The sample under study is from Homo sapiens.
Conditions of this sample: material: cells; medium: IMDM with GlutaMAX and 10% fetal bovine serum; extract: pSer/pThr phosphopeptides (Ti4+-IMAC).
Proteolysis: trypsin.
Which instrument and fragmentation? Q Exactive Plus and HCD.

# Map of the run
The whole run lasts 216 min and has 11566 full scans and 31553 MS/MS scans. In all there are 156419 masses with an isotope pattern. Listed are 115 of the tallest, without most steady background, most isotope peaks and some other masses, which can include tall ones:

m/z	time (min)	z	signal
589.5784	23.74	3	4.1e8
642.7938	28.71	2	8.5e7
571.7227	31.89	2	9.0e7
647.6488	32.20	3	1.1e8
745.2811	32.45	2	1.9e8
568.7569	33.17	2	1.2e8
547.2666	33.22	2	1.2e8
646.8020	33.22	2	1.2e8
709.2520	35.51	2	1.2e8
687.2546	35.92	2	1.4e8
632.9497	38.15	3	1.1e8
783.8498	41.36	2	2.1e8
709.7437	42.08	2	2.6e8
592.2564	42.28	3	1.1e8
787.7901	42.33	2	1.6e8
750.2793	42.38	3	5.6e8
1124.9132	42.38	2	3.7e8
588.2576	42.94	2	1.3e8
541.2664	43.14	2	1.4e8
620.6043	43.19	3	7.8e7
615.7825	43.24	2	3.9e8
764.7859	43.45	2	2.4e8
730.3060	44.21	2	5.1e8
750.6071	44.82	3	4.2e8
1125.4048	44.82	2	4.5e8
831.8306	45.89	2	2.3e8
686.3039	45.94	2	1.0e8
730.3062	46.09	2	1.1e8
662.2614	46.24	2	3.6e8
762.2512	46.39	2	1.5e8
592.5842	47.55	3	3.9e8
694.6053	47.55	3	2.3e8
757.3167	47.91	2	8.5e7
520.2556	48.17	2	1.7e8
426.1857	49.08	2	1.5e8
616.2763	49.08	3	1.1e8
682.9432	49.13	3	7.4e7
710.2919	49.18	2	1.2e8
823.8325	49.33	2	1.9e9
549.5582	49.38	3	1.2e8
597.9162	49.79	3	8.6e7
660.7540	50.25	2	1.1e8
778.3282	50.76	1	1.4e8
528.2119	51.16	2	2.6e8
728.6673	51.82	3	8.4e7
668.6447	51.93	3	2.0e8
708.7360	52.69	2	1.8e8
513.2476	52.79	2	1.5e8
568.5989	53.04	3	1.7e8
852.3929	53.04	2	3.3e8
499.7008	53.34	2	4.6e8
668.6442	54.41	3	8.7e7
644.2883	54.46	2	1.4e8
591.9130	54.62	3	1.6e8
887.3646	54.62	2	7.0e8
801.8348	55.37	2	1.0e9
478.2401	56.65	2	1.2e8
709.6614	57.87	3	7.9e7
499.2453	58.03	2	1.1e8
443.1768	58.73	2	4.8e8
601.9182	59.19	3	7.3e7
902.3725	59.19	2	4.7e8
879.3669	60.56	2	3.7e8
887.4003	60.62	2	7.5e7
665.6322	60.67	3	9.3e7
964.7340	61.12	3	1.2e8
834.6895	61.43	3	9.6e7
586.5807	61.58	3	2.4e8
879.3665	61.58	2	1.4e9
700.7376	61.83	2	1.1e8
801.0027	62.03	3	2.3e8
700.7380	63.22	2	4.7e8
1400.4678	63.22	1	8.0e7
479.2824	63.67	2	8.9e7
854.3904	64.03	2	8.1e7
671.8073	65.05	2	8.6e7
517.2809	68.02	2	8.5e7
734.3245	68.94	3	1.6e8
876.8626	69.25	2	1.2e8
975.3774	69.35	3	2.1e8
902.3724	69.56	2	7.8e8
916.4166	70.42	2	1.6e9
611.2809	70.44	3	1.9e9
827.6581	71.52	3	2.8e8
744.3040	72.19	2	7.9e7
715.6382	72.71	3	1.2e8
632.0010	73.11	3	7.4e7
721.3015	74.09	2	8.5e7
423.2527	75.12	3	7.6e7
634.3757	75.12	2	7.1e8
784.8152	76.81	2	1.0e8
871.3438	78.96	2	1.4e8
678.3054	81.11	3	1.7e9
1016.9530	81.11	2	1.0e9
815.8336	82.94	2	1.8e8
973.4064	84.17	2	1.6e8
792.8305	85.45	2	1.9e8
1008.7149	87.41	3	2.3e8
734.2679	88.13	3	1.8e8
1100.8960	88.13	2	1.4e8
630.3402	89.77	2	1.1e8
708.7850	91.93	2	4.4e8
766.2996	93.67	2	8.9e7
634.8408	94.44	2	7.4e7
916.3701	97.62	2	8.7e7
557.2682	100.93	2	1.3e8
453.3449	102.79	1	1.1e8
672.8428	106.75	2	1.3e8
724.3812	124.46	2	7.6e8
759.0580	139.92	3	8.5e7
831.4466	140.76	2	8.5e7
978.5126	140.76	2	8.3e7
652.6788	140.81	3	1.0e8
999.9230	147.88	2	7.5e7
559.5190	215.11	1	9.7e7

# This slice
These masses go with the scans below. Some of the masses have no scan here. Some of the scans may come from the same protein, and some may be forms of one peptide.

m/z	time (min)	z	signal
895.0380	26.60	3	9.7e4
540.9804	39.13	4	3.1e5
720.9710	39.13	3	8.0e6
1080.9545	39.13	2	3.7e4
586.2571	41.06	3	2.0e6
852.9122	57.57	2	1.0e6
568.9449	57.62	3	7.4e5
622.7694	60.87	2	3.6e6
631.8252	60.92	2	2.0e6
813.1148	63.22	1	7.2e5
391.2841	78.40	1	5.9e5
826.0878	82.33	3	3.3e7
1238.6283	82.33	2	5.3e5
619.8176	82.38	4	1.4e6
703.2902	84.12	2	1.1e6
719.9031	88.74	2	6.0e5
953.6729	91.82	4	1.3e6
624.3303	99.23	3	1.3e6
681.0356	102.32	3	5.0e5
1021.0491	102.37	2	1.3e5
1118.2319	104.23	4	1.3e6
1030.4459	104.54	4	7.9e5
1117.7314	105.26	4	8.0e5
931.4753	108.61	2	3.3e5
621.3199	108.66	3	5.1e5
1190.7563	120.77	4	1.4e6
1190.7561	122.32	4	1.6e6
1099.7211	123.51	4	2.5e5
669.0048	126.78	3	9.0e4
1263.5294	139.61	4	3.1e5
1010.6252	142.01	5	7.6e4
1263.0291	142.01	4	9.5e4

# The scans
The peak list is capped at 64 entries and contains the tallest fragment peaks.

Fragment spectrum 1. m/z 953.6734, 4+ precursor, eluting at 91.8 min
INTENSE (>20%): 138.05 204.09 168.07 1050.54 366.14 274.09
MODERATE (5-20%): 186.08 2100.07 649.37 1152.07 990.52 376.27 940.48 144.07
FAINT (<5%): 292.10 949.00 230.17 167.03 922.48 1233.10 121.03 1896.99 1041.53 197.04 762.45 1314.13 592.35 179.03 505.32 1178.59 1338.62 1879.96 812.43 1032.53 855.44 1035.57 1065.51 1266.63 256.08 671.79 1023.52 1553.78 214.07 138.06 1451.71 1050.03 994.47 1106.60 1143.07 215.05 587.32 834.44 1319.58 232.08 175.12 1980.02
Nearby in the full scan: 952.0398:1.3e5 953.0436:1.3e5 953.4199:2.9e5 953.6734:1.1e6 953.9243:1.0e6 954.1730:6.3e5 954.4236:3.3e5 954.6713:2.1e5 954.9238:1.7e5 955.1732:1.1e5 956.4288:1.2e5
Match: [TMT6plex]-N[Glycan:HexNAc4Hex5NeuAc1]SSLC[Carbamidomethyl]ALC[Carbamidomethyl]IGSEK[TMT6plex] selected as M+1
Match confidence: probable
Marked peaks: {"376.27": "y1", "505.32": "y2", "592.35": "y3", "649.37": "y4", "762.45": "y5", "922.48": "y6", "1035.57": "y7", "1106.60": "y8", "1266.63": "y9", "1553.78": "y12", "138.05": "HexNAc fragment", "144.07": "HexNAc fragment", "168.07": "HexNAc-2H2O", "186.08": "HexNAc-H2O", "204.09": "HexNAc", "274.09": "NeuAc-H2O", "292.10": "NeuAc", "366.14": "HexHexNAc", "949.00": "Y0^2+", "1050.54": "Y1^2+", "1152.07": "Y2^2+", "1233.10": "Y3^2+", "1314.13": "Y4^2+", "1896.99": "Y0", "2100.07": "Y1", "230.17": "cleaved tag"}

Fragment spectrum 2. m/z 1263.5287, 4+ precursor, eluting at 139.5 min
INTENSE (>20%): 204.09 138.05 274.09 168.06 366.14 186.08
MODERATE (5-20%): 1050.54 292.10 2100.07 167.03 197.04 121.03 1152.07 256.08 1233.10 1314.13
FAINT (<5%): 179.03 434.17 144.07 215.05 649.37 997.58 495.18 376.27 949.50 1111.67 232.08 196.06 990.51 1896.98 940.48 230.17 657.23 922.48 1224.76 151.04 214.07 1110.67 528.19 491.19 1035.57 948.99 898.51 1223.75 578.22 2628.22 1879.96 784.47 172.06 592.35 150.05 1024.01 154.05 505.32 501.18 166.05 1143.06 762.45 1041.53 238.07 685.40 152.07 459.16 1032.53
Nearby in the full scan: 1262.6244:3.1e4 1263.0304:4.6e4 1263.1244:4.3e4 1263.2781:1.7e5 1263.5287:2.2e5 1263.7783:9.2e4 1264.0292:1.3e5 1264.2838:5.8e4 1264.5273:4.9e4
Match: [TMT6plex]-N[Glycan:HexNAc5Hex6NeuAc4]SSLC[Carbamidomethyl]ALC[Carbamidomethyl]IGSEK[TMT6plex] selected as M+2
Match confidence: probable
Marked peaks: {"376.27": "y1", "505.32": "y2", "592.35": "y3", "649.37": "y4", "762.45": "y5", "922.48": "y6", "1035.57": "y7", "138.05": "HexNAc fragment", "144.07": "HexNAc fragment", "168.06": "HexNAc-2H2O", "186.08": "HexNAc-H2O", "204.09": "HexNAc", "274.09": "NeuAc-H2O", "292.10": "NeuAc", "366.14": "HexHexNAc", "528.19": "Hex2HexNAc", "657.23": "HexHexNAcNeuAc", "948.99": "Y0^2+", "1050.54": "Y1^2+", "1152.07": "Y2^2+", "1233.10": "Y3^2+", "1314.13": "Y4^2+", "1896.98": "Y0", "2100.07": "Y1", "230.17": "cleaved tag", "949.50": "Y0^2+ 13C"}

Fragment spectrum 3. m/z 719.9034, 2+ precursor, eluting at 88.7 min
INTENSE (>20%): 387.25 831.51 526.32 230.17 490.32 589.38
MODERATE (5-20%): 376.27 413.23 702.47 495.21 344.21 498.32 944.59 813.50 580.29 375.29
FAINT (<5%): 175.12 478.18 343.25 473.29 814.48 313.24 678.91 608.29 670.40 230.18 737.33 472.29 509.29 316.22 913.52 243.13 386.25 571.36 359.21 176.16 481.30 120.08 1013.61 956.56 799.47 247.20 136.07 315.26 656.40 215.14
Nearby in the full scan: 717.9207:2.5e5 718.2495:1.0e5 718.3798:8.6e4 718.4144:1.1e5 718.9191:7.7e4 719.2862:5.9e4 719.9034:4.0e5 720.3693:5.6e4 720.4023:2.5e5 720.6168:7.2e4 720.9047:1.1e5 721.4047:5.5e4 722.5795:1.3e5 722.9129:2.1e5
Match: [TMT6plex]-NC[Trioxidation]IEIVNK[TMT6plex]
Match confidence: probable
Marked peaks: {"376.27": "y1", "490.32": "y2", "589.38": "y3", "702.47": "y4", "831.51": "y5", "944.59": "y6", "344.21": "b1", "495.21": "b2", "608.29": "b3", "737.33": "b4", "473.29": "y2-NH3", "813.50": "y5-H2O", "814.48": "y5-NH3", "478.18": "b2-NH3", "316.22": "a1", "580.29": "a3", "215.14": "IE-CO internal", "243.13": "IE internal", "230.17": "cleaved tag"}

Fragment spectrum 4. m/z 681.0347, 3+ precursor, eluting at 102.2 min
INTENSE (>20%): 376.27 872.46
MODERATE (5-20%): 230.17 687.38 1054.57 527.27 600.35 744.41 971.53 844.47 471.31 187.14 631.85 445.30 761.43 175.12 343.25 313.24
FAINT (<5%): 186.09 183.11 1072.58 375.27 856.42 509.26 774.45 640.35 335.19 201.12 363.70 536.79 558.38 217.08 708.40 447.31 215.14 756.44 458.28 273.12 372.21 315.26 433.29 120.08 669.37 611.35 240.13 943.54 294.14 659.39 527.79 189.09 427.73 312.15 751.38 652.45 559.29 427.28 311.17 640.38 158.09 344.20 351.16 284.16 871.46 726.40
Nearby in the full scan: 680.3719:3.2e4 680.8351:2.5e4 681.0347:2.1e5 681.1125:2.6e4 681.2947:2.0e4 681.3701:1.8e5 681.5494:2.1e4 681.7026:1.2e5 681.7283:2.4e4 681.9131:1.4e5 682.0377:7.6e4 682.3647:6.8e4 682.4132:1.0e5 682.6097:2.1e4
Match: [TMT6plex]-LQESGQVTISELC[Trioxidation]K[TMT6plex]
Match confidence: probable
Marked peaks: {"376.27": "y1", "527.27": "y2", "640.35": "y3", "856.42": "y5", "343.25": "b1", "471.31": "b2", "600.35": "b3", "687.38": "b4", "744.41": "b5", "872.46": "b6", "971.53": "b7", "1072.58": "b8", "509.26": "y2-H2O", "751.38": "y4-H2O", "669.37": "b4-H2O", "726.40": "b5-H2O", "1054.57": "b8-H2O", "315.26": "a1", "659.39": "a4", "844.47": "a6", "943.54": "a7", "158.09": "GQ-CO internal", "183.11": "VT-H2O internal", "186.09": "GQ internal", "187.14": "TI-CO internal", "189.09": "ES-CO internal", "201.12": "VT internal", "215.14": "TI internal", "217.08": "ES internal", "273.12": "SGQ internal", "230.17": "cleaved tag"}

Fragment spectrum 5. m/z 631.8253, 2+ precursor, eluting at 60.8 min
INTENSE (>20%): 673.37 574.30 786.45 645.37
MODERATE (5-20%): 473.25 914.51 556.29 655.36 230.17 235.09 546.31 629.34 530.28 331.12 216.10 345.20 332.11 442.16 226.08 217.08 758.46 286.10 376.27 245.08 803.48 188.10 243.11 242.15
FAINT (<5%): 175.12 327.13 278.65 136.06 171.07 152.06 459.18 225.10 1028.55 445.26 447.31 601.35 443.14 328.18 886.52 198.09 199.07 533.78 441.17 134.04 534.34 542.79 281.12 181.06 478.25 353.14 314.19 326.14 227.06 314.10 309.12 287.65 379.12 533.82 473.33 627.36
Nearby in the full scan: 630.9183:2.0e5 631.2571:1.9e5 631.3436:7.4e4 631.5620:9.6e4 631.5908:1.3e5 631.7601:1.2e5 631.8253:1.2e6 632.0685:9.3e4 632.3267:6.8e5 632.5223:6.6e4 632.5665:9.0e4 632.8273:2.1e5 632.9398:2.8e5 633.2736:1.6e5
Match: [TMT6plex]-DQTVIQNTD
Match confidence: confident
Marked peaks: {"134.04": "y1", "235.09": "y2", "345.20": "b1", "473.25": "b2", "574.30": "b3", "673.37": "b4", "786.45": "b5", "914.51": "b6", "1028.55": "b7", "217.08": "y2-H2O", "331.12": "y3-H2O", "332.11": "y3-NH3", "459.18": "y4-H2O", "556.29": "b3-H2O", "655.36": "b4-H2O", "445.26": "a2", "546.31": "a3", "645.37": "a4", "758.46": "a5", "886.52": "a6", "188.10": "NT-CO internal", "198.09": "NT-H2O internal", "216.10": "NT internal", "242.15": "IQ internal", "243.11": "QN internal", "230.17": "cleaved tag"}

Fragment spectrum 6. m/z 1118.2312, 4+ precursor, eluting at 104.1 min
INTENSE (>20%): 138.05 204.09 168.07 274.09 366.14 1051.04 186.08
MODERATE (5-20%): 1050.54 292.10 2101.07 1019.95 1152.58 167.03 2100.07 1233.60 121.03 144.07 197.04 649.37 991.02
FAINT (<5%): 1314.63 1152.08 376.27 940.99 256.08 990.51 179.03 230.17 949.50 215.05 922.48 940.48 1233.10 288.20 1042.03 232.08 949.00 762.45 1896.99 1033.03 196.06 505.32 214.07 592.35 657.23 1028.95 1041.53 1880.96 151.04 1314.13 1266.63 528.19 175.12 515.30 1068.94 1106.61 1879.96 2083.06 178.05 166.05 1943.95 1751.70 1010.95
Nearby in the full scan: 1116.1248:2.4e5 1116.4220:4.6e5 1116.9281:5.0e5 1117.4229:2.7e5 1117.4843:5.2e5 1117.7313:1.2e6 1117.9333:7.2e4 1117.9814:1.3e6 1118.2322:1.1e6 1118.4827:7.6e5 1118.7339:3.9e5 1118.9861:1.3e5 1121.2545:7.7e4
Match: [TMT6plex]-NSSLC[Carbamidomethyl]ALC[Carbamidomethyl]IGSEK[TMT6plex], glycosylated (about 2571 Da of glycan, composition uncertain), taking the precursor as the M+2 isotope peak
Match confidence: probable
Marked peaks: {"376.27": "y1", "505.32": "y2", "592.35": "y3", "649.37": "y4", "762.45": "y5", "922.48": "y6", "1106.61": "y8", "1266.63": "y9", "138.05": "HexNAc fragment", "144.07": "HexNAc fragment", "168.07": "HexNAc-2H2O", "186.08": "HexNAc-H2O", "204.09": "HexNAc", "274.09": "NeuAc-H2O", "292.10": "NeuAc", "366.14": "HexHexNAc", "528.19": "Hex2HexNAc", "657.23": "HexHexNAcNeuAc", "949.00": "Y0^2+", "1050.54": "Y1^2+", "1152.08": "Y2^2+", "1233.10": "Y3^2+", "1314.13": "Y4^2+", "1896.99": "Y0", "2100.07": "Y1", "230.17": "cleaved tag", "949.50": "Y0^2+ 13C", "1051.04": "Y1^2+ 13C", "1152.58": "Y2^2+ 13C", "1233.60": "Y3^2+ 13C", "2101.07": "Y1 13C"}

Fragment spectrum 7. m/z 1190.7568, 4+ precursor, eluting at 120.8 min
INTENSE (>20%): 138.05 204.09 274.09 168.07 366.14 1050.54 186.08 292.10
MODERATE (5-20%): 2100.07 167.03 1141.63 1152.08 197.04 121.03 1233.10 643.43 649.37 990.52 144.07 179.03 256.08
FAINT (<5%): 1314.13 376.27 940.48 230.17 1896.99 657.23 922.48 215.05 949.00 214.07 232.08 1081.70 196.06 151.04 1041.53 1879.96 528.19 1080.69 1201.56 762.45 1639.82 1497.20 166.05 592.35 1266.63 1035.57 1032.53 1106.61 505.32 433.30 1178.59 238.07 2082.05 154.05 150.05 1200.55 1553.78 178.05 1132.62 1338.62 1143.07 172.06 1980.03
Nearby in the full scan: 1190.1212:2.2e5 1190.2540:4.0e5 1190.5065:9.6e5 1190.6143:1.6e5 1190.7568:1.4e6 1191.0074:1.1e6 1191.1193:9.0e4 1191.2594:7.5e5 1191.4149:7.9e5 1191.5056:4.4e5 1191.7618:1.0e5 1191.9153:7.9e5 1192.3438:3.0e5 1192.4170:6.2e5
Match: [TMT6plex]-N[Glycan:HexNAc5Hex6NeuAc3]SSLC[Carbamidomethyl]ALC[Carbamidomethyl]IGSEK[TMT6plex] selected as M+2
Match confidence: probable
Marked peaks: {"376.27": "y1", "505.32": "y2", "592.35": "y3", "649.37": "y4", "762.45": "y5", "922.48": "y6", "1035.57": "y7", "1106.61": "y8", "1266.63": "y9", "1553.78": "y12", "138.05": "HexNAc fragment", "144.07": "HexNAc fragment", "168.07": "HexNAc-2H2O", "186.08": "HexNAc-H2O", "204.09": "HexNAc", "274.09": "NeuAc-H2O", "292.10": "NeuAc", "366.14": "HexHexNAc", "528.19": "Hex2HexNAc", "657.23": "HexHexNAcNeuAc", "949.00": "Y0^2+", "1050.54": "Y1^2+", "1152.08": "Y2^2+", "1233.10": "Y3^2+", "1314.13": "Y4^2+", "1896.99": "Y0", "2100.07": "Y1", "230.17": "cleaved tag"}

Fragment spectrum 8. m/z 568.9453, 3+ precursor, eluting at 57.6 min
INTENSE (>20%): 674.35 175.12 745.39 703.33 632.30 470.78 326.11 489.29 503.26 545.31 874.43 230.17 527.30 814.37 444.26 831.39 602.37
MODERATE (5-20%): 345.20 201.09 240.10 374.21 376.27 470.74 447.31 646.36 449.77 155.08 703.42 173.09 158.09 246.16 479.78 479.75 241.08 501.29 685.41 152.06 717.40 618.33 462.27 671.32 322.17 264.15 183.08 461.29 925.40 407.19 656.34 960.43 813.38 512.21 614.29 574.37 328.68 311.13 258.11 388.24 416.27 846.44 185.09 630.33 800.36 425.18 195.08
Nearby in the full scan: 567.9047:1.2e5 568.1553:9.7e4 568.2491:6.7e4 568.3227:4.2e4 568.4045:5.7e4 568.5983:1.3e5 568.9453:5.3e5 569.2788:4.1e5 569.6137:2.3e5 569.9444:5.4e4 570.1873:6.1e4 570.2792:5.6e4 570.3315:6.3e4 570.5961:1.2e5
Match: [TMT6plex]-DVTEAEQAEEQAR
Match confidence: confident
Marked peaks: {"175.12": "y1", "246.16": "y2", "374.21": "y3", "503.26": "y4", "632.30": "y5", "703.33": "y6", "831.39": "y7", "960.43": "y8", "345.20": "b1", "444.26": "b2", "545.31": "b3", "674.35": "b4", "745.39": "b5", "874.43": "b6", "158.09": "y1-NH3", "614.29": "y5-H2O", "813.38": "y7-H2O", "814.37": "y7-NH3", "407.19": "y7-H2O^2+", "527.30": "b3-H2O", "656.34": "b4-H2O", "416.27": "a2", "646.36": "a4", "717.40": "a5", "846.44": "a6", "173.09": "EA-CO internal", "183.08": "EA-H2O internal", "201.09": "EA internal", "240.10": "EQ-H2O internal", "258.11": "EQ internal", "230.17": "cleaved tag"}

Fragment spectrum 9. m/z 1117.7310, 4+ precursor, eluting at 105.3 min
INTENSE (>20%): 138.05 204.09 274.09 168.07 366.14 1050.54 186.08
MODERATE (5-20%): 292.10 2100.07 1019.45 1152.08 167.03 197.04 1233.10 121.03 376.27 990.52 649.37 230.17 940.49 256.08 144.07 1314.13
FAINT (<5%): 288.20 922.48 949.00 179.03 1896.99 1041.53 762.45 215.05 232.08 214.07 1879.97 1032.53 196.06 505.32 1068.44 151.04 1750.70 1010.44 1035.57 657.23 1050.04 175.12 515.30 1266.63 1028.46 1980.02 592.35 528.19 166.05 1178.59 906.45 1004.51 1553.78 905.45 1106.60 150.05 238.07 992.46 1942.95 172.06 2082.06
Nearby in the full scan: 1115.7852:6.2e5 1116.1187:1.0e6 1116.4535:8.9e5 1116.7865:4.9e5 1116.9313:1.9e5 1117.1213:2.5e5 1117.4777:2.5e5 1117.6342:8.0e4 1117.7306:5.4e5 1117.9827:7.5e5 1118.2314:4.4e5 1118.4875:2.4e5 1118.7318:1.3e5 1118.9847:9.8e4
Match: [TMT6plex]-N[Glycan:HexNAc5Hex6NeuAc2]SSLC[Carbamidomethyl]ALC[Carbamidomethyl]IGSEK[TMT6plex] selected as M+1
Match confidence: probable
Marked peaks: {"376.27": "y1", "505.32": "y2", "592.35": "y3", "649.37": "y4", "762.45": "y5", "922.48": "y6", "1035.57": "y7", "1106.60": "y8", "1266.63": "y9", "1553.78": "y12", "138.05": "HexNAc fragment", "144.07": "HexNAc fragment", "168.07": "HexNAc-2H2O", "186.08": "HexNAc-H2O", "204.09": "HexNAc", "274.09": "NeuAc-H2O", "292.10": "NeuAc", "366.14": "HexHexNAc", "528.19": "Hex2HexNAc", "657.23": "HexHexNAcNeuAc", "949.00": "Y0^2+", "1050.54": "Y1^2+", "1152.08": "Y2^2+", "1233.10": "Y3^2+", "1314.13": "Y4^2+", "1896.99": "Y0", "2100.07": "Y1", "230.17": "cleaved tag"}

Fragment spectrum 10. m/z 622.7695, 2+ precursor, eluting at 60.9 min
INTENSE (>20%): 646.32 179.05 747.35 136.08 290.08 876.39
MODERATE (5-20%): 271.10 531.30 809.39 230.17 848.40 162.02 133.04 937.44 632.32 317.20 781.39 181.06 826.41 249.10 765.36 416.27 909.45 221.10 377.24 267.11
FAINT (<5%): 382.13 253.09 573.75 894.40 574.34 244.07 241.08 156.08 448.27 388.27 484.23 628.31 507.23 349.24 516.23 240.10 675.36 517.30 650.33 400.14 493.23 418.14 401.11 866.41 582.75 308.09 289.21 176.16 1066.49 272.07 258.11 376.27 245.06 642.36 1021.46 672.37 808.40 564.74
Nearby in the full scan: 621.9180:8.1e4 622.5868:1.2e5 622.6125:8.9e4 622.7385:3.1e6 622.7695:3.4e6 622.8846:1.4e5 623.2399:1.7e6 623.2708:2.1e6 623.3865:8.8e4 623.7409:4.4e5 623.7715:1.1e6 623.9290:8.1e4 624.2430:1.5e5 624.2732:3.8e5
Match: [TMT6plex]-SVDDYQEC[Carbamidomethyl]
Match confidence: confident
Marked peaks: {"179.05": "y1", "308.09": "y2", "317.20": "b1", "416.27": "b2", "531.30": "b3", "646.32": "b4", "809.39": "b5", "937.44": "b6", "1066.49": "b7", "290.08": "y2-H2O", "418.14": "y3-H2O", "628.31": "b4-H2O", "289.21": "a1", "388.27": "a2", "781.39": "a5", "909.45": "a6", "240.10": "QE-H2O internal", "258.11": "QE internal", "133.04": "imm C(cam)", "136.08": "imm Y", "230.17": "cleaved tag"}

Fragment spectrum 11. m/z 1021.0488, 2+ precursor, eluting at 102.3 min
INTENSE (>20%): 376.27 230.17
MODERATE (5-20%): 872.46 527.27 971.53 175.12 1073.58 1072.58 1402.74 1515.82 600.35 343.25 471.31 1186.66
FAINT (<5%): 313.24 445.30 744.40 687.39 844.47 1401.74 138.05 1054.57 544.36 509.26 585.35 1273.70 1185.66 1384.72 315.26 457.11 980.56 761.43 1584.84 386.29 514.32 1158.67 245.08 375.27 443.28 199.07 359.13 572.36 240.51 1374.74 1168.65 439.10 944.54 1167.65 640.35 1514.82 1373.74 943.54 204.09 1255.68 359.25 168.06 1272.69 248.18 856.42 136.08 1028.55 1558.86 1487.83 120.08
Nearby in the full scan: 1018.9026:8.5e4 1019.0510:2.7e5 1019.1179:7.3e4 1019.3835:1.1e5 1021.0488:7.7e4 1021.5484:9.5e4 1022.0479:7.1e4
Same neutral mass as scan 4, in a different charge state and at about the same time. Shared peaks include that scan's b5, b6, b7, b8, y1, y2, y3 and y5.
Match: [TMT6plex]-LQESGQVTISELC[Trioxidation]K[TMT6plex]
Match confidence: probable
Marked peaks: {"376.27": "y1", "527.27": "y2", "640.35": "y3", "856.42": "y5", "343.25": "b1", "471.31": "b2", "600.35": "b3", "687.39": "b4", "744.40": "b5", "872.46": "b6", "971.53": "b7", "1072.58": "b8", "1185.66": "b9", "1272.69": "b10", "1401.74": "b11", "1514.82": "b12", "359.25": "y1-NH3", "509.26": "y2-H2O", "1054.57": "b8-H2O", "1167.65": "b9-H2O", "315.26": "a1", "572.36": "a3", "844.47": "a6", "943.54": "a7", "1373.74": "a11", "230.17": "cleaved tag", "944.54": "a7 13C", "1073.58": "b8 13C", "1168.65": "b9-H2O 13C", "1374.74": "a11 13C", "1402.74": "b11 13C"}

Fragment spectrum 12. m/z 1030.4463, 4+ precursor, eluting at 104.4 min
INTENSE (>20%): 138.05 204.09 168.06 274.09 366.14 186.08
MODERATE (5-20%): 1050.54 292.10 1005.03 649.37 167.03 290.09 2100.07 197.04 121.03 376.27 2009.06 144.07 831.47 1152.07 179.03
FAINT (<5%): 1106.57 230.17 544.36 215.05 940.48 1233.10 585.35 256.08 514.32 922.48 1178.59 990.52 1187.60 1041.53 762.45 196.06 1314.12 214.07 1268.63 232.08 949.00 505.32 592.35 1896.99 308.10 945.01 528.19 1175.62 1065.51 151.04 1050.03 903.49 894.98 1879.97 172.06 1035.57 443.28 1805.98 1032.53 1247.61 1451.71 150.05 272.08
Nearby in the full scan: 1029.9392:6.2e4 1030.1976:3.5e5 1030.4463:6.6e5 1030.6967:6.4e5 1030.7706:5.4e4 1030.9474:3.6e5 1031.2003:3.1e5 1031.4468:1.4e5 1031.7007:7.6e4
Match: [TMT6plex]-N[Glycan:HexNAc4Hex5NeuAc1NeuGc1]SSLC[Carbamidomethyl]ALC[Carbamidomethyl]IGSEK[TMT6plex] selected as M+1
Match confidence: probable
Marked peaks: {"376.27": "y1", "505.32": "y2", "592.35": "y3", "649.37": "y4", "762.45": "y5", "922.48": "y6", "1035.57": "y7", "138.05": "HexNAc fragment", "144.07": "HexNAc fragment", "168.06": "HexNAc-2H2O", "186.08": "HexNAc-H2O", "204.09": "HexNAc", "274.09": "NeuAc-H2O", "290.09": "NeuGc-H2O", "292.10": "NeuAc", "308.10": "NeuGc", "366.14": "HexHexNAc", "528.19": "Hex2HexNAc", "949.00": "Y0^2+", "1050.54": "Y1^2+", "1152.07": "Y2^2+", "1233.10": "Y3^2+", "1314.12": "Y4^2+", "1896.99": "Y0", "2100.07": "Y1", "230.17": "cleaved tag"}

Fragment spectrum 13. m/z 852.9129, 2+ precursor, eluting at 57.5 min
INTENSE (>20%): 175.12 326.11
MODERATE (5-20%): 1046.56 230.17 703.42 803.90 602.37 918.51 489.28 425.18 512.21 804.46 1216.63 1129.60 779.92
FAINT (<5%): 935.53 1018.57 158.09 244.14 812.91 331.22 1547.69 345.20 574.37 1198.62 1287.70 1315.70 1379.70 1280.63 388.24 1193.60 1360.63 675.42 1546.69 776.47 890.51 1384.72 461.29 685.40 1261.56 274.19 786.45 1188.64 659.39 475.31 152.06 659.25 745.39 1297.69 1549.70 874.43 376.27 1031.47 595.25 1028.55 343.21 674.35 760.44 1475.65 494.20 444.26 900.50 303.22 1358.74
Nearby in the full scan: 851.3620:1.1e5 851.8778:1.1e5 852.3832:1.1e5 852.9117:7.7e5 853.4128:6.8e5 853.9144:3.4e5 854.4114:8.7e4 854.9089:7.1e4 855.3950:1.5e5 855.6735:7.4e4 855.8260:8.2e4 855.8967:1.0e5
The same neutral mass as scan 8, in a different charge state and at about the same time. The peaks in common include scan 8's b1, b2, b4, b5, b6 and y1.
Match: [TMT6plex]-DVTEAEQAEEQAR
Match confidence: confident
Marked peaks: {"175.12": "y1", "1031.47": "y9", "1261.56": "y11", "1360.63": "y12", "345.20": "b1", "444.26": "b2", "674.35": "b4", "745.39": "b5", "874.43": "b6", "158.09": "y1-NH3", "230.17": "cleaved tag"}

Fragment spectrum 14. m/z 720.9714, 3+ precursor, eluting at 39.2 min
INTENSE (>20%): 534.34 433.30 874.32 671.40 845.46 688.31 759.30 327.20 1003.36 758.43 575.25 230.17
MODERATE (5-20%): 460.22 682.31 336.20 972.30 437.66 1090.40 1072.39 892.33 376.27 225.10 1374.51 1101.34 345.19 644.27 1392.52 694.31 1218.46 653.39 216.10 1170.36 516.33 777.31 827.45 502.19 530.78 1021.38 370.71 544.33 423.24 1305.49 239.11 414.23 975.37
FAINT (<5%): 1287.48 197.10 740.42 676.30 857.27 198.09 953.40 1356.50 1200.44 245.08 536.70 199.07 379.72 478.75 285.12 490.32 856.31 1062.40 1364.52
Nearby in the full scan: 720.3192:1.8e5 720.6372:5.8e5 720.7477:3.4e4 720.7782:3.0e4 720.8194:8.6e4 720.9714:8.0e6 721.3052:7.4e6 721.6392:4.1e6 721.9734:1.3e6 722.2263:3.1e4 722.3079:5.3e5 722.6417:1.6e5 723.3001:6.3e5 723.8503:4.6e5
Match: [TMT6plex]-DDDS[Phospho]DDESQSSHTGK[TMT6plex]
Match confidence: confident
Marked peaks: {"376.27": "y1", "433.30": "y2", "534.34": "y3", "671.40": "y4", "336.20": "y4^2+", "758.43": "y5", "379.72": "y5^2+", "845.46": "y6", "423.24": "y6^2+", "530.78": "y8^2+", "345.19": "b1", "460.22": "b2", "575.25": "b3", "857.27": "b5", "972.30": "b6", "1101.34": "b7", "516.33": "y3-H2O", "653.39": "y4-H2O", "327.20": "y4-H2O^2+", "740.42": "y5-H2O", "370.71": "y5-H2O^2+", "827.45": "y6-H2O", "414.23": "y6-H2O^2+", "478.75": "y7-NH3^2+", "644.27": "b4-H3PO4", "759.30": "b5-H3PO4", "874.32": "b6-H3PO4", "1003.36": "b7-H3PO4", "1090.40": "b8-H3PO4", "1170.36": "b8-H2O", "1218.46": "b9-H3PO4", "1305.49": "b10-H3PO4", "1392.52": "b11-H3PO4", "688.31": "prec-H3PO4^3+", "197.10": "SH-CO internal", "198.09": "SQ-H2O internal", "216.10": "SQ internal", "225.10": "SH internal", "239.11": "HT internal", "245.08": "DE internal", "230.17": "cleaved tag"}

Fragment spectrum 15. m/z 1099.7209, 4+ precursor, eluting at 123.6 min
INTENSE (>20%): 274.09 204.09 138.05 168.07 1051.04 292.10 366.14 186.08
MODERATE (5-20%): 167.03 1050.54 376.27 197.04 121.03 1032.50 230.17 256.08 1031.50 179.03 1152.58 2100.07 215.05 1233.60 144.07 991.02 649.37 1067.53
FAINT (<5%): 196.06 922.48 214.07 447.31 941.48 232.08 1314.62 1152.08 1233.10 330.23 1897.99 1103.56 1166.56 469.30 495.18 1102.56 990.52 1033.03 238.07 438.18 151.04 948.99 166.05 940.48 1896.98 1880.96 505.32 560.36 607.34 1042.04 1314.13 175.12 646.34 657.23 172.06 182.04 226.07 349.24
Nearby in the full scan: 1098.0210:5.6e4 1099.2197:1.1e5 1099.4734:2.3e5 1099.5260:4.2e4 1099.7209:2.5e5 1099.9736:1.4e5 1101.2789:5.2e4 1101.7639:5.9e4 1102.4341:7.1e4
Match: [TMT6plex]-NSSLC[Carbamidomethyl]ALC[Carbamidomethyl]IGSEK[TMT6plex], glycosylated (about 2499 Da of glycan, composition uncertain)
Match confidence: probable
Marked peaks: {"376.27": "y1", "505.32": "y2", "649.37": "y4", "922.48": "y6", "138.05": "HexNAc fragment", "144.07": "HexNAc fragment", "168.07": "HexNAc-2H2O", "186.08": "HexNAc-H2O", "204.09": "HexNAc", "366.14": "HexHexNAc", "948.99": "Y0^2+", "1050.54": "Y1^2+", "1152.08": "Y2^2+", "1233.10": "Y3^2+", "1314.13": "Y4^2+", "1896.98": "Y0", "2100.07": "Y1", "230.17": "cleaved tag", "1051.04": "Y1^2+ 13C", "1152.58": "Y2^2+ 13C", "1233.60": "Y3^2+ 13C", "1314.62": "Y4^2+ 13C", "1897.99": "Y0 13C"}

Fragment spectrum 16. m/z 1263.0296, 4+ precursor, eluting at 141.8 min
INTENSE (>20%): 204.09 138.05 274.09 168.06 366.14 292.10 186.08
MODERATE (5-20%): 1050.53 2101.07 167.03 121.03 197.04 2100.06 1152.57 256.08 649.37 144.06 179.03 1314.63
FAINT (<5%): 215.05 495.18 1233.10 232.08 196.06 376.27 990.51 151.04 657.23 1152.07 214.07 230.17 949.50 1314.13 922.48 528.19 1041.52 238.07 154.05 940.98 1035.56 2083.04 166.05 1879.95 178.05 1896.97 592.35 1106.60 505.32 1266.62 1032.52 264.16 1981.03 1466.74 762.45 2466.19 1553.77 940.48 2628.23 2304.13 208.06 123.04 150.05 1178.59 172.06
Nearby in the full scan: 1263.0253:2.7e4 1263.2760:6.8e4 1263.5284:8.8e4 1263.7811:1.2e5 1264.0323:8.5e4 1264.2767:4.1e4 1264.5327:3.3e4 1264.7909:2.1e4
Match: [TMT6plex]-N[Glycan:HexNAc5Hex6NeuAc4]SSLC[Carbamidomethyl]ALC[Carbamidomethyl]IGSEK[TMT6plex]
Match confidence: probable
Marked peaks: {"376.27": "y1", "505.32": "y2", "592.35": "y3", "649.37": "y4", "762.45": "y5", "922.48": "y6", "1035.56": "y7", "1106.60": "y8", "1266.62": "y9", "1466.74": "y11", "1553.77": "y12", "138.05": "HexNAc fragment", "144.06": "HexNAc fragment", "168.06": "HexNAc-2H2O", "186.08": "HexNAc-H2O", "204.09": "HexNAc", "274.09": "NeuAc-H2O", "292.10": "NeuAc", "366.14": "HexHexNAc", "528.19": "Hex2HexNAc", "657.23": "HexHexNAcNeuAc", "1050.53": "Y1^2+", "1152.07": "Y2^2+", "1233.10": "Y3^2+", "1314.13": "Y4^2+", "1896.97": "Y0", "2100.06": "Y1", "230.17": "cleaved tag", "1152.57": "Y2^2+ 13C", "1314.63": "Y4^2+ 13C", "2101.07": "Y1 13C"}

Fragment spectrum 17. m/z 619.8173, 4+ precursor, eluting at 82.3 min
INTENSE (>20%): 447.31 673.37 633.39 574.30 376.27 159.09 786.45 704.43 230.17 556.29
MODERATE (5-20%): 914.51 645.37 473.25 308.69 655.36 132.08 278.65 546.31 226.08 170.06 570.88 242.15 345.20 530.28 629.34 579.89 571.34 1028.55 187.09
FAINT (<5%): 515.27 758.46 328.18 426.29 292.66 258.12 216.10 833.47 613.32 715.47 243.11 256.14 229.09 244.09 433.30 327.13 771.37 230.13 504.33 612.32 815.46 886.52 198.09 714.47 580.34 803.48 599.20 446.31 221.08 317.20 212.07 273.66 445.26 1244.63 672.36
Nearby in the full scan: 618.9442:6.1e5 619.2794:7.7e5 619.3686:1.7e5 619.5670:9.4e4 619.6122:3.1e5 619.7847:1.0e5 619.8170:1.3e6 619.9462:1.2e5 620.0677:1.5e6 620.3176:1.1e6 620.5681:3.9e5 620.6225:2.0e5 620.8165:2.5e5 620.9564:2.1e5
Against scan 5, this peptide measures about 1213.60 Da heavier. Shared peaks include that scan's b1, b2, b3, b4, b5, b6 and b7.
Match: [TMT6plex]-DQTVIQNTDGNNNEAWAK[TMT6plex]
Match confidence: confident
Marked peaks: {"376.27": "y1", "447.31": "y2", "633.39": "y3", "317.20": "y3^2+", "704.43": "y4", "833.47": "y5", "345.20": "b1", "473.25": "b2", "574.30": "b3", "673.37": "b4", "786.45": "b5", "914.51": "b6", "1028.55": "b7", "1244.63": "b9", "308.69": "y3-NH3^2+", "815.46": "y5-H2O", "556.29": "b3-H2O", "655.36": "b4-H2O", "445.26": "a2", "546.31": "a3", "645.37": "a4", "758.46": "a5", "886.52": "a6", "198.09": "NT-H2O internal", "216.10": "NT internal", "226.08": "NE-H2O internal", "229.09": "NN internal", "230.13": "AW-CO internal", "242.15": "IQ internal", "243.11": "QN internal", "244.09": "NE internal", "258.12": "AW internal", "159.09": "imm W", "230.17": "cleaved tag"}

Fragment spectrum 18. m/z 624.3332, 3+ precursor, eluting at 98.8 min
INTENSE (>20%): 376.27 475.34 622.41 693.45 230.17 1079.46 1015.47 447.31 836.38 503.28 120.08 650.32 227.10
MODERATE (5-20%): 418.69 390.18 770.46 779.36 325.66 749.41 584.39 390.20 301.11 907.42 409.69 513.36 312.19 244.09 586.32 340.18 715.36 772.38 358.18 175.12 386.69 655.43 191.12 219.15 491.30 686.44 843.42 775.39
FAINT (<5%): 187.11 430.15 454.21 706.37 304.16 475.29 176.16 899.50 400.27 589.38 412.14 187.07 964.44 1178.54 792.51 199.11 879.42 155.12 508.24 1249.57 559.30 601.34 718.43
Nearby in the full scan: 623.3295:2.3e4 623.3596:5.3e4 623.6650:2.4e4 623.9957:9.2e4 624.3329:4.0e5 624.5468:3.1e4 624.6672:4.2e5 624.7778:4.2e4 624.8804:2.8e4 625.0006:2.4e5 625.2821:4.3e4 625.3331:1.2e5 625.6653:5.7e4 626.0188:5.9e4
Match: [TMT6plex]-C[Carbamidomethyl]LM[Oxidation]EGAGDVAFVK[TMT6plex]
Match confidence: confident
Marked peaks: {"376.27": "y1", "475.34": "y2", "622.41": "y3", "693.45": "y4", "792.51": "y5", "390.20": "b1", "503.28": "b2", "650.32": "b3", "779.36": "b4", "836.38": "b5", "907.42": "b6", "964.44": "b7", "1079.46": "b8", "1178.54": "b9", "1249.57": "b10", "586.32": "b3-CH4SO", "715.36": "b4-CH4SO", "772.38": "b5-CH4SO", "843.42": "b6-CH4SO", "1015.47": "b8-CH4SO", "475.29": "a2", "879.42": "a6", "187.07": "EG internal", "244.09": "AGD internal", "301.11": "GAGD internal", "120.08": "imm F", "230.17": "cleaved tag"}

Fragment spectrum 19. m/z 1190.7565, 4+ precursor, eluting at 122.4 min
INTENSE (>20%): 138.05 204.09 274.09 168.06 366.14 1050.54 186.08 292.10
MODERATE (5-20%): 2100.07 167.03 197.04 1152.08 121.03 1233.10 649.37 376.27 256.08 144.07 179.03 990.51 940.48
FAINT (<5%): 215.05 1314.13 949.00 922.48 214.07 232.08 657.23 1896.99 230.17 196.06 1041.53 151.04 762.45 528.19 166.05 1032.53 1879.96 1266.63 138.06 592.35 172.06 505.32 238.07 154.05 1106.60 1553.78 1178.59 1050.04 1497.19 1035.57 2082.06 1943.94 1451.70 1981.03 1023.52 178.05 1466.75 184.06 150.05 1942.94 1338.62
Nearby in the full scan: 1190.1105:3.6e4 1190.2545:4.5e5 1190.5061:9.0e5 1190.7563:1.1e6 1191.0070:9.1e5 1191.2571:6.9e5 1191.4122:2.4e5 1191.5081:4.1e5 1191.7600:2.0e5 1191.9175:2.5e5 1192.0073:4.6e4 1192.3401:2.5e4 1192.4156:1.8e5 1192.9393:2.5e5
Match: [TMT6plex]-N[Glycan:HexNAc5Hex6NeuAc3]SSLC[Carbamidomethyl]ALC[Carbamidomethyl]IGSEK[TMT6plex] selected as M+2
Match confidence: probable
Marked peaks: {"376.27": "y1", "505.32": "y2", "592.35": "y3", "649.37": "y4", "762.45": "y5", "922.48": "y6", "1035.57": "y7", "1106.60": "y8", "1266.63": "y9", "1466.75": "y11", "1553.78": "y12", "138.05": "HexNAc fragment", "144.07": "HexNAc fragment", "168.06": "HexNAc-2H2O", "186.08": "HexNAc-H2O", "204.09": "HexNAc", "274.09": "NeuAc-H2O", "292.10": "NeuAc", "366.14": "HexHexNAc", "528.19": "Hex2HexNAc", "657.23": "HexHexNAcNeuAc", "949.00": "Y0^2+", "1050.54": "Y1^2+", "1152.08": "Y2^2+", "1233.10": "Y3^2+", "1314.13": "Y4^2+", "1896.99": "Y0", "2100.07": "Y1", "230.17": "cleaved tag"}

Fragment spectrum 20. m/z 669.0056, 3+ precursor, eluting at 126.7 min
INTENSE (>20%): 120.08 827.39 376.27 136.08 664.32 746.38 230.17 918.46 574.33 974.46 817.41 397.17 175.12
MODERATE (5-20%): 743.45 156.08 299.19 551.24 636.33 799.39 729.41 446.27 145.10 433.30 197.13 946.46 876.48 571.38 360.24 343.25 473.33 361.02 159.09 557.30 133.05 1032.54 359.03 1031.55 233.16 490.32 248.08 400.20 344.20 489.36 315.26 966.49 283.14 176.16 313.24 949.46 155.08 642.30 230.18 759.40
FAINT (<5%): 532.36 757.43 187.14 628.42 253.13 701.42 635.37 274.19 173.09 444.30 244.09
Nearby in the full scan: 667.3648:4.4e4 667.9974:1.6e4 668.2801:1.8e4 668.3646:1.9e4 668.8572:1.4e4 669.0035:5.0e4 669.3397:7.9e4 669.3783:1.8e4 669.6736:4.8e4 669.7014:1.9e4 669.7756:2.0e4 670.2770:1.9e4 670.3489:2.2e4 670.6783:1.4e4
Match: [TMT6plex]-S[Phospho]PGLYFLTAGDQGTLR
Match confidence: confident
Marked peaks: {"175.12": "y1", "446.27": "y4", "574.33": "y5", "746.38": "y7", "817.41": "y8", "918.46": "y9", "1031.55": "y10", "397.17": "b1", "551.24": "b3", "664.32": "b4", "827.39": "b5", "974.46": "b6", "557.30": "y5-NH3", "729.41": "b5-H3PO4", "876.48": "b6-H3PO4", "636.33": "a4", "799.39": "a5", "946.46": "a6", "145.10": "TA-CO internal", "155.08": "PG internal", "173.09": "TA internal", "244.09": "DQ internal", "120.08": "imm F", "136.08": "imm Y", "230.17": "cleaved tag", "1032.54": "y10 13C"}

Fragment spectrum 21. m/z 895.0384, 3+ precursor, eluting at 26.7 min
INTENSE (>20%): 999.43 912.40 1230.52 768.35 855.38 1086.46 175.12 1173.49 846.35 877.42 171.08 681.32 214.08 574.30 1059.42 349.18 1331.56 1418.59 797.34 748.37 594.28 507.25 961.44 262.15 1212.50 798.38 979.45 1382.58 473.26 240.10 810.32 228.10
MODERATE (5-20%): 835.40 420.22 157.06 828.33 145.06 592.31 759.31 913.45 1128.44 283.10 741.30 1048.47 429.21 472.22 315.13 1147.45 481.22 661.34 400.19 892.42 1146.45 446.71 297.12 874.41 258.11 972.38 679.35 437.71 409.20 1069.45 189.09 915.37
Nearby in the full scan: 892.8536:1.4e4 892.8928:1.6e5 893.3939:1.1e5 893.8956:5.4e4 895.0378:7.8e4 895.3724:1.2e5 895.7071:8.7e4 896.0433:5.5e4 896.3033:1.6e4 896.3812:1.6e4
Match: [TMT6plex]-SSS[Phospho]TSSSGSSTSTGSSSGSSSSSASSR
Match confidence: unlikely
Lower-ranked matches: [TMT6plex]-SS[Phospho]STSSSGSSTSTGSSSGSSSSSASSR, unlikely; [TMT6plex]-SSSTS[Phospho]SSGSSTSTGSSSGSSSSSASSR, unlikely; [TMT6plex]-S[Phospho]SSTSSSGSSTSTGSSSGSSSSSASSR, unlikely
Localization is not certain.
Marked peaks (top candidate): {"175.12": "y1", "262.15": "y2", "349.18": "y3", "420.22": "y4", "507.25": "y5", "594.28": "y6", "681.32": "y7", "768.35": "y8", "855.38": "y9", "912.40": "y10", "999.43": "y11", "1086.46": "y12", "1173.49": "y13", "1230.52": "y14", "1331.56": "y15", "1418.59": "y16", "759.31": "b5", "1212.50": "y14-H2O", "473.26": "b3-H3PO4", "574.30": "b4-H3PO4", "661.34": "b5-H3PO4", "741.30": "b5-H2O", "748.37": "b6-H3PO4", "828.33": "b6-H2O", "835.40": "b7-H3PO4", "915.37": "b7-H2O", "892.42": "b8-H3PO4", "972.38": "b8-H2O", "979.45": "b9-H3PO4", "1059.42": "b9-H2O", "1146.45": "b10-H2O", "145.06": "SG internal", "171.08": "TS-H2O internal", "189.09": "TS internal", "1147.45": "b10-H2O 13C"}

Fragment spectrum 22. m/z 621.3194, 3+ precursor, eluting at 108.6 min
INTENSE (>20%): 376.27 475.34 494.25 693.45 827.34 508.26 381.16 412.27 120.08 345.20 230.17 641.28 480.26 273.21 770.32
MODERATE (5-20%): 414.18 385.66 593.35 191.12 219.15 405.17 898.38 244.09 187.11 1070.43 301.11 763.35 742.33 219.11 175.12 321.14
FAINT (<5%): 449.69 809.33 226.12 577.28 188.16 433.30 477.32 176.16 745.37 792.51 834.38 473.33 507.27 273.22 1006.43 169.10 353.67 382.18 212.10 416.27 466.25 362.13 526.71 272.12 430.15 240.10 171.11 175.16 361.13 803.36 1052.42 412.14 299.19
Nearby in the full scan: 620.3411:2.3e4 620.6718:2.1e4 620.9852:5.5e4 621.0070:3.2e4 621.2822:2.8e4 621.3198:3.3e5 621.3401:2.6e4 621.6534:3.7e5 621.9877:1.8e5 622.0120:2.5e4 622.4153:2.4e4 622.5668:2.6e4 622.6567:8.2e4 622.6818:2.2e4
Compared with scan 18, this peptide measures about 9.04 Da lighter. Shared peaks include that scan's y1, y2, y4 and y5. Shifted by that mass: scan 18's b1 to 381.16, b2 to 494.25, b3 to 641.28, b4 to 770.32, b5 to 827.34.
Match: [TMT6plex]-C[Trioxidation]LM[Oxidation]EGAGDVAFVK[TMT6plex]
Match confidence: probable
Marked peaks: {"376.27": "y1", "475.34": "y2", "693.45": "y4", "792.51": "y5", "381.16": "b1", "494.25": "b2", "641.28": "b3", "770.32": "b4", "827.34": "b5", "898.38": "b6", "1070.43": "b8", "577.28": "b3-CH4SO", "763.35": "b5-CH4SO", "809.33": "b5-H2O", "834.38": "b6-CH4SO", "1006.43": "b8-CH4SO", "1052.42": "b8-H2O", "466.25": "a2", "742.33": "a4", "171.11": "VA internal", "191.12": "AF-CO internal", "219.11": "AF internal", "244.09": "AGD internal", "272.12": "GDV internal", "301.11": "GAGD internal", "120.08": "imm F", "230.17": "cleaved tag"}

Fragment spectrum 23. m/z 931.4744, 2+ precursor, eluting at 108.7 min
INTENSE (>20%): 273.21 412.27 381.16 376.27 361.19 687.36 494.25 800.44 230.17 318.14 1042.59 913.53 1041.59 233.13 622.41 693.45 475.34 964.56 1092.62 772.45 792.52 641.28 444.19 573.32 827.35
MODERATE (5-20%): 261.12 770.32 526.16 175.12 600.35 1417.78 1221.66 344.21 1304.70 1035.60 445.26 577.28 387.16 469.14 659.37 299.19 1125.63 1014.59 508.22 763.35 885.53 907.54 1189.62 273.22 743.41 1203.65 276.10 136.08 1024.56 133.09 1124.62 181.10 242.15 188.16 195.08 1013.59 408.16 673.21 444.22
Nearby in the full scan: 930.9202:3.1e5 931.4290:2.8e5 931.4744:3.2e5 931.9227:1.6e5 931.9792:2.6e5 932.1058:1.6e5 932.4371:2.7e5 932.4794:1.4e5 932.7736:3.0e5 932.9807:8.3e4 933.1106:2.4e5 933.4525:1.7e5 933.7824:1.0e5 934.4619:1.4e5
The same neutral mass as scan 22, in a different charge state and at about the same time. Recurring here: that scan's b2, b3, b4, b5, y1, y2, y4 and y5.
Match: [TMT6plex]-C[Trioxidation]LM[Oxidation]EGAGDVAFVK[TMT6plex]
Match confidence: probable
Marked peaks: {"376.27": "y1", "475.34": "y2", "622.41": "y3", "693.45": "y4", "792.52": "y5", "907.54": "y6", "964.56": "y7", "1035.60": "y8", "1092.62": "y9", "1221.66": "y10", "381.16": "b1", "494.25": "b2", "641.28": "b3", "770.32": "b4", "827.35": "b5", "1203.65": "y10-H2O", "1304.70": "y11-CH4SO", "1417.78": "y12-CH4SO", "577.28": "b3-CH4SO", "763.35": "b5-CH4SO", "230.17": "cleaved tag"}

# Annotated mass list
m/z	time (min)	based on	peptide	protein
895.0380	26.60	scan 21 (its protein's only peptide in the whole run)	[TMT6plex]-SSS[Phospho]TSSSGSSTSTGSSSGSSSSSASSR (site uncertain)	RNPS1 (rests on one peptide)
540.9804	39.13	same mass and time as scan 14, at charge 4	[TMT6plex]-DDDS[Phospho]DDESQSSHTGK[TMT6plex]	UFL1
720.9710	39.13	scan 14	[TMT6plex]-DDDS[Phospho]DDESQSSHTGK[TMT6plex]	UFL1
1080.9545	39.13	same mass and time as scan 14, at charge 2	[TMT6plex]-DDDS[Phospho]DDESQSSHTGK[TMT6plex]	UFL1
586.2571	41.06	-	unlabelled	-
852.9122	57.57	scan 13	[TMT6plex]-DVTEAEQAEEQAR	TBL3
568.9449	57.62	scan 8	[TMT6plex]-DVTEAEQAEEQAR	TBL3
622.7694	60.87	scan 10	[TMT6plex]-SVDDYQEC[Carbamidomethyl]	TF of Bos taurus, a contaminant
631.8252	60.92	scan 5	[TMT6plex]-DQTVIQNTD	TF of Bos taurus, a contaminant
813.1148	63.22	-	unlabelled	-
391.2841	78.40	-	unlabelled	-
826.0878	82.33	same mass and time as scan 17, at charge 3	[TMT6plex]-DQTVIQNTDGNNNEAWAK[TMT6plex]	TF of Bos taurus, a contaminant
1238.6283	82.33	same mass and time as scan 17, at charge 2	[TMT6plex]-DQTVIQNTDGNNNEAWAK[TMT6plex]	TF of Bos taurus, a contaminant
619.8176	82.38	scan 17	[TMT6plex]-DQTVIQNTDGNNNEAWAK[TMT6plex]	TF of Bos taurus, a contaminant
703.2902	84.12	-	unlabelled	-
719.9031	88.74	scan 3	[TMT6plex]-NC[Trioxidation]IEIVNK[TMT6plex]	UFL1
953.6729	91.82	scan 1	[TMT6plex]-N[Glycan:HexNAc4Hex5NeuAc1]SSLC[Carbamidomethyl]ALC[Carbamidomethyl]IGSEK[TMT6plex] selected as M+1	TF of Bos taurus, a contaminant
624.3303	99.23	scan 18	[TMT6plex]-C[Carbamidomethyl]LM[Oxidation]EGAGDVAFVK[TMT6plex]	TF of Bos taurus, a contaminant
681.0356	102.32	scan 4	[TMT6plex]-LQESGQVTISELC[Trioxidation]K[TMT6plex]	UFL1
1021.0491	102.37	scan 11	[TMT6plex]-LQESGQVTISELC[Trioxidation]K[TMT6plex]	UFL1
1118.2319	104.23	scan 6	[TMT6plex]-NSSLC[Carbamidomethyl]ALC[Carbamidomethyl]IGSEK[TMT6plex] with an N-glycan of about 2571 Da, composition not settled, taking the precursor as the M+2 isotope peak	TF of Bos taurus, a contaminant
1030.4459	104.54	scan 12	[TMT6plex]-N[Glycan:HexNAc4Hex5NeuAc1NeuGc1]SSLC[Carbamidomethyl]ALC[Carbamidomethyl]IGSEK[TMT6plex] selected as M+1	TF of Bos taurus, a contaminant
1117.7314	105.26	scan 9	[TMT6plex]-N[Glycan:HexNAc5Hex6NeuAc2]SSLC[Carbamidomethyl]ALC[Carbamidomethyl]IGSEK[TMT6plex] selected as M+1	TF of Bos taurus, a contaminant
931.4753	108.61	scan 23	[TMT6plex]-C[Trioxidation]LM[Oxidation]EGAGDVAFVK[TMT6plex]	TF of Bos taurus, a contaminant
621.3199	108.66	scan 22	[TMT6plex]-C[Trioxidation]LM[Oxidation]EGAGDVAFVK[TMT6plex]	TF of Bos taurus, a contaminant
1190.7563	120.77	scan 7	[TMT6plex]-N[Glycan:HexNAc5Hex6NeuAc3]SSLC[Carbamidomethyl]ALC[Carbamidomethyl]IGSEK[TMT6plex] selected as M+2	TF of Bos taurus, a contaminant
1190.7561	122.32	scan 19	[TMT6plex]-N[Glycan:HexNAc5Hex6NeuAc3]SSLC[Carbamidomethyl]ALC[Carbamidomethyl]IGSEK[TMT6plex] selected as M+2	TF of Bos taurus, a contaminant
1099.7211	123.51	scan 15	[TMT6plex]-NSSLC[Carbamidomethyl]ALC[Carbamidomethyl]IGSEK[TMT6plex], glycosylated (about 2499 Da of glycan, composition uncertain)	TF of Bos taurus, a contaminant
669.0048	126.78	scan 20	[TMT6plex]-S[Phospho]PGLYFLTAGDQGTLR	TBL3
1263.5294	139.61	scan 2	[TMT6plex]-N[Glycan:HexNAc5Hex6NeuAc4]SSLC[Carbamidomethyl]ALC[Carbamidomethyl]IGSEK[TMT6plex] selected as M+2	TF of Bos taurus, a contaminant
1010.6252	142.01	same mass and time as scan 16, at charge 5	[TMT6plex]-N[Glycan:HexNAc5Hex6NeuAc4]SSLC[Carbamidomethyl]ALC[Carbamidomethyl]IGSEK[TMT6plex]	TF of Bos taurus, a contaminant
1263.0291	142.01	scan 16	[TMT6plex]-N[Glycan:HexNAc5Hex6NeuAc4]SSLC[Carbamidomethyl]ALC[Carbamidomethyl]IGSEK[TMT6plex]	TF of Bos taurus, a contaminant

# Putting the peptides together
- Scans 1, 2, 5, 6, 7, 9, 10, 12, 15, 16, 17, 18, 19, 22 and 23: 5 peptides of Serotransferrin (TF, Q29443, Bos taurus), a common contaminant. These scans cover residues 217-229, 257-264, 514-526 and 561-578 of its 704 residues.
- Scans 3, 4, 11 and 14: 3 peptides of E3 UFM1-protein ligase 1 (UFL1, O94874). These scans cover residues 31-38, 131-144 and 455-469 of its 794 residues.
- Scans 8, 13 and 20: 2 peptides of Transducin beta-like protein 3 (TBL3, Q12788). These scans cover residues 257-272 and 634-646 of its 808 residues.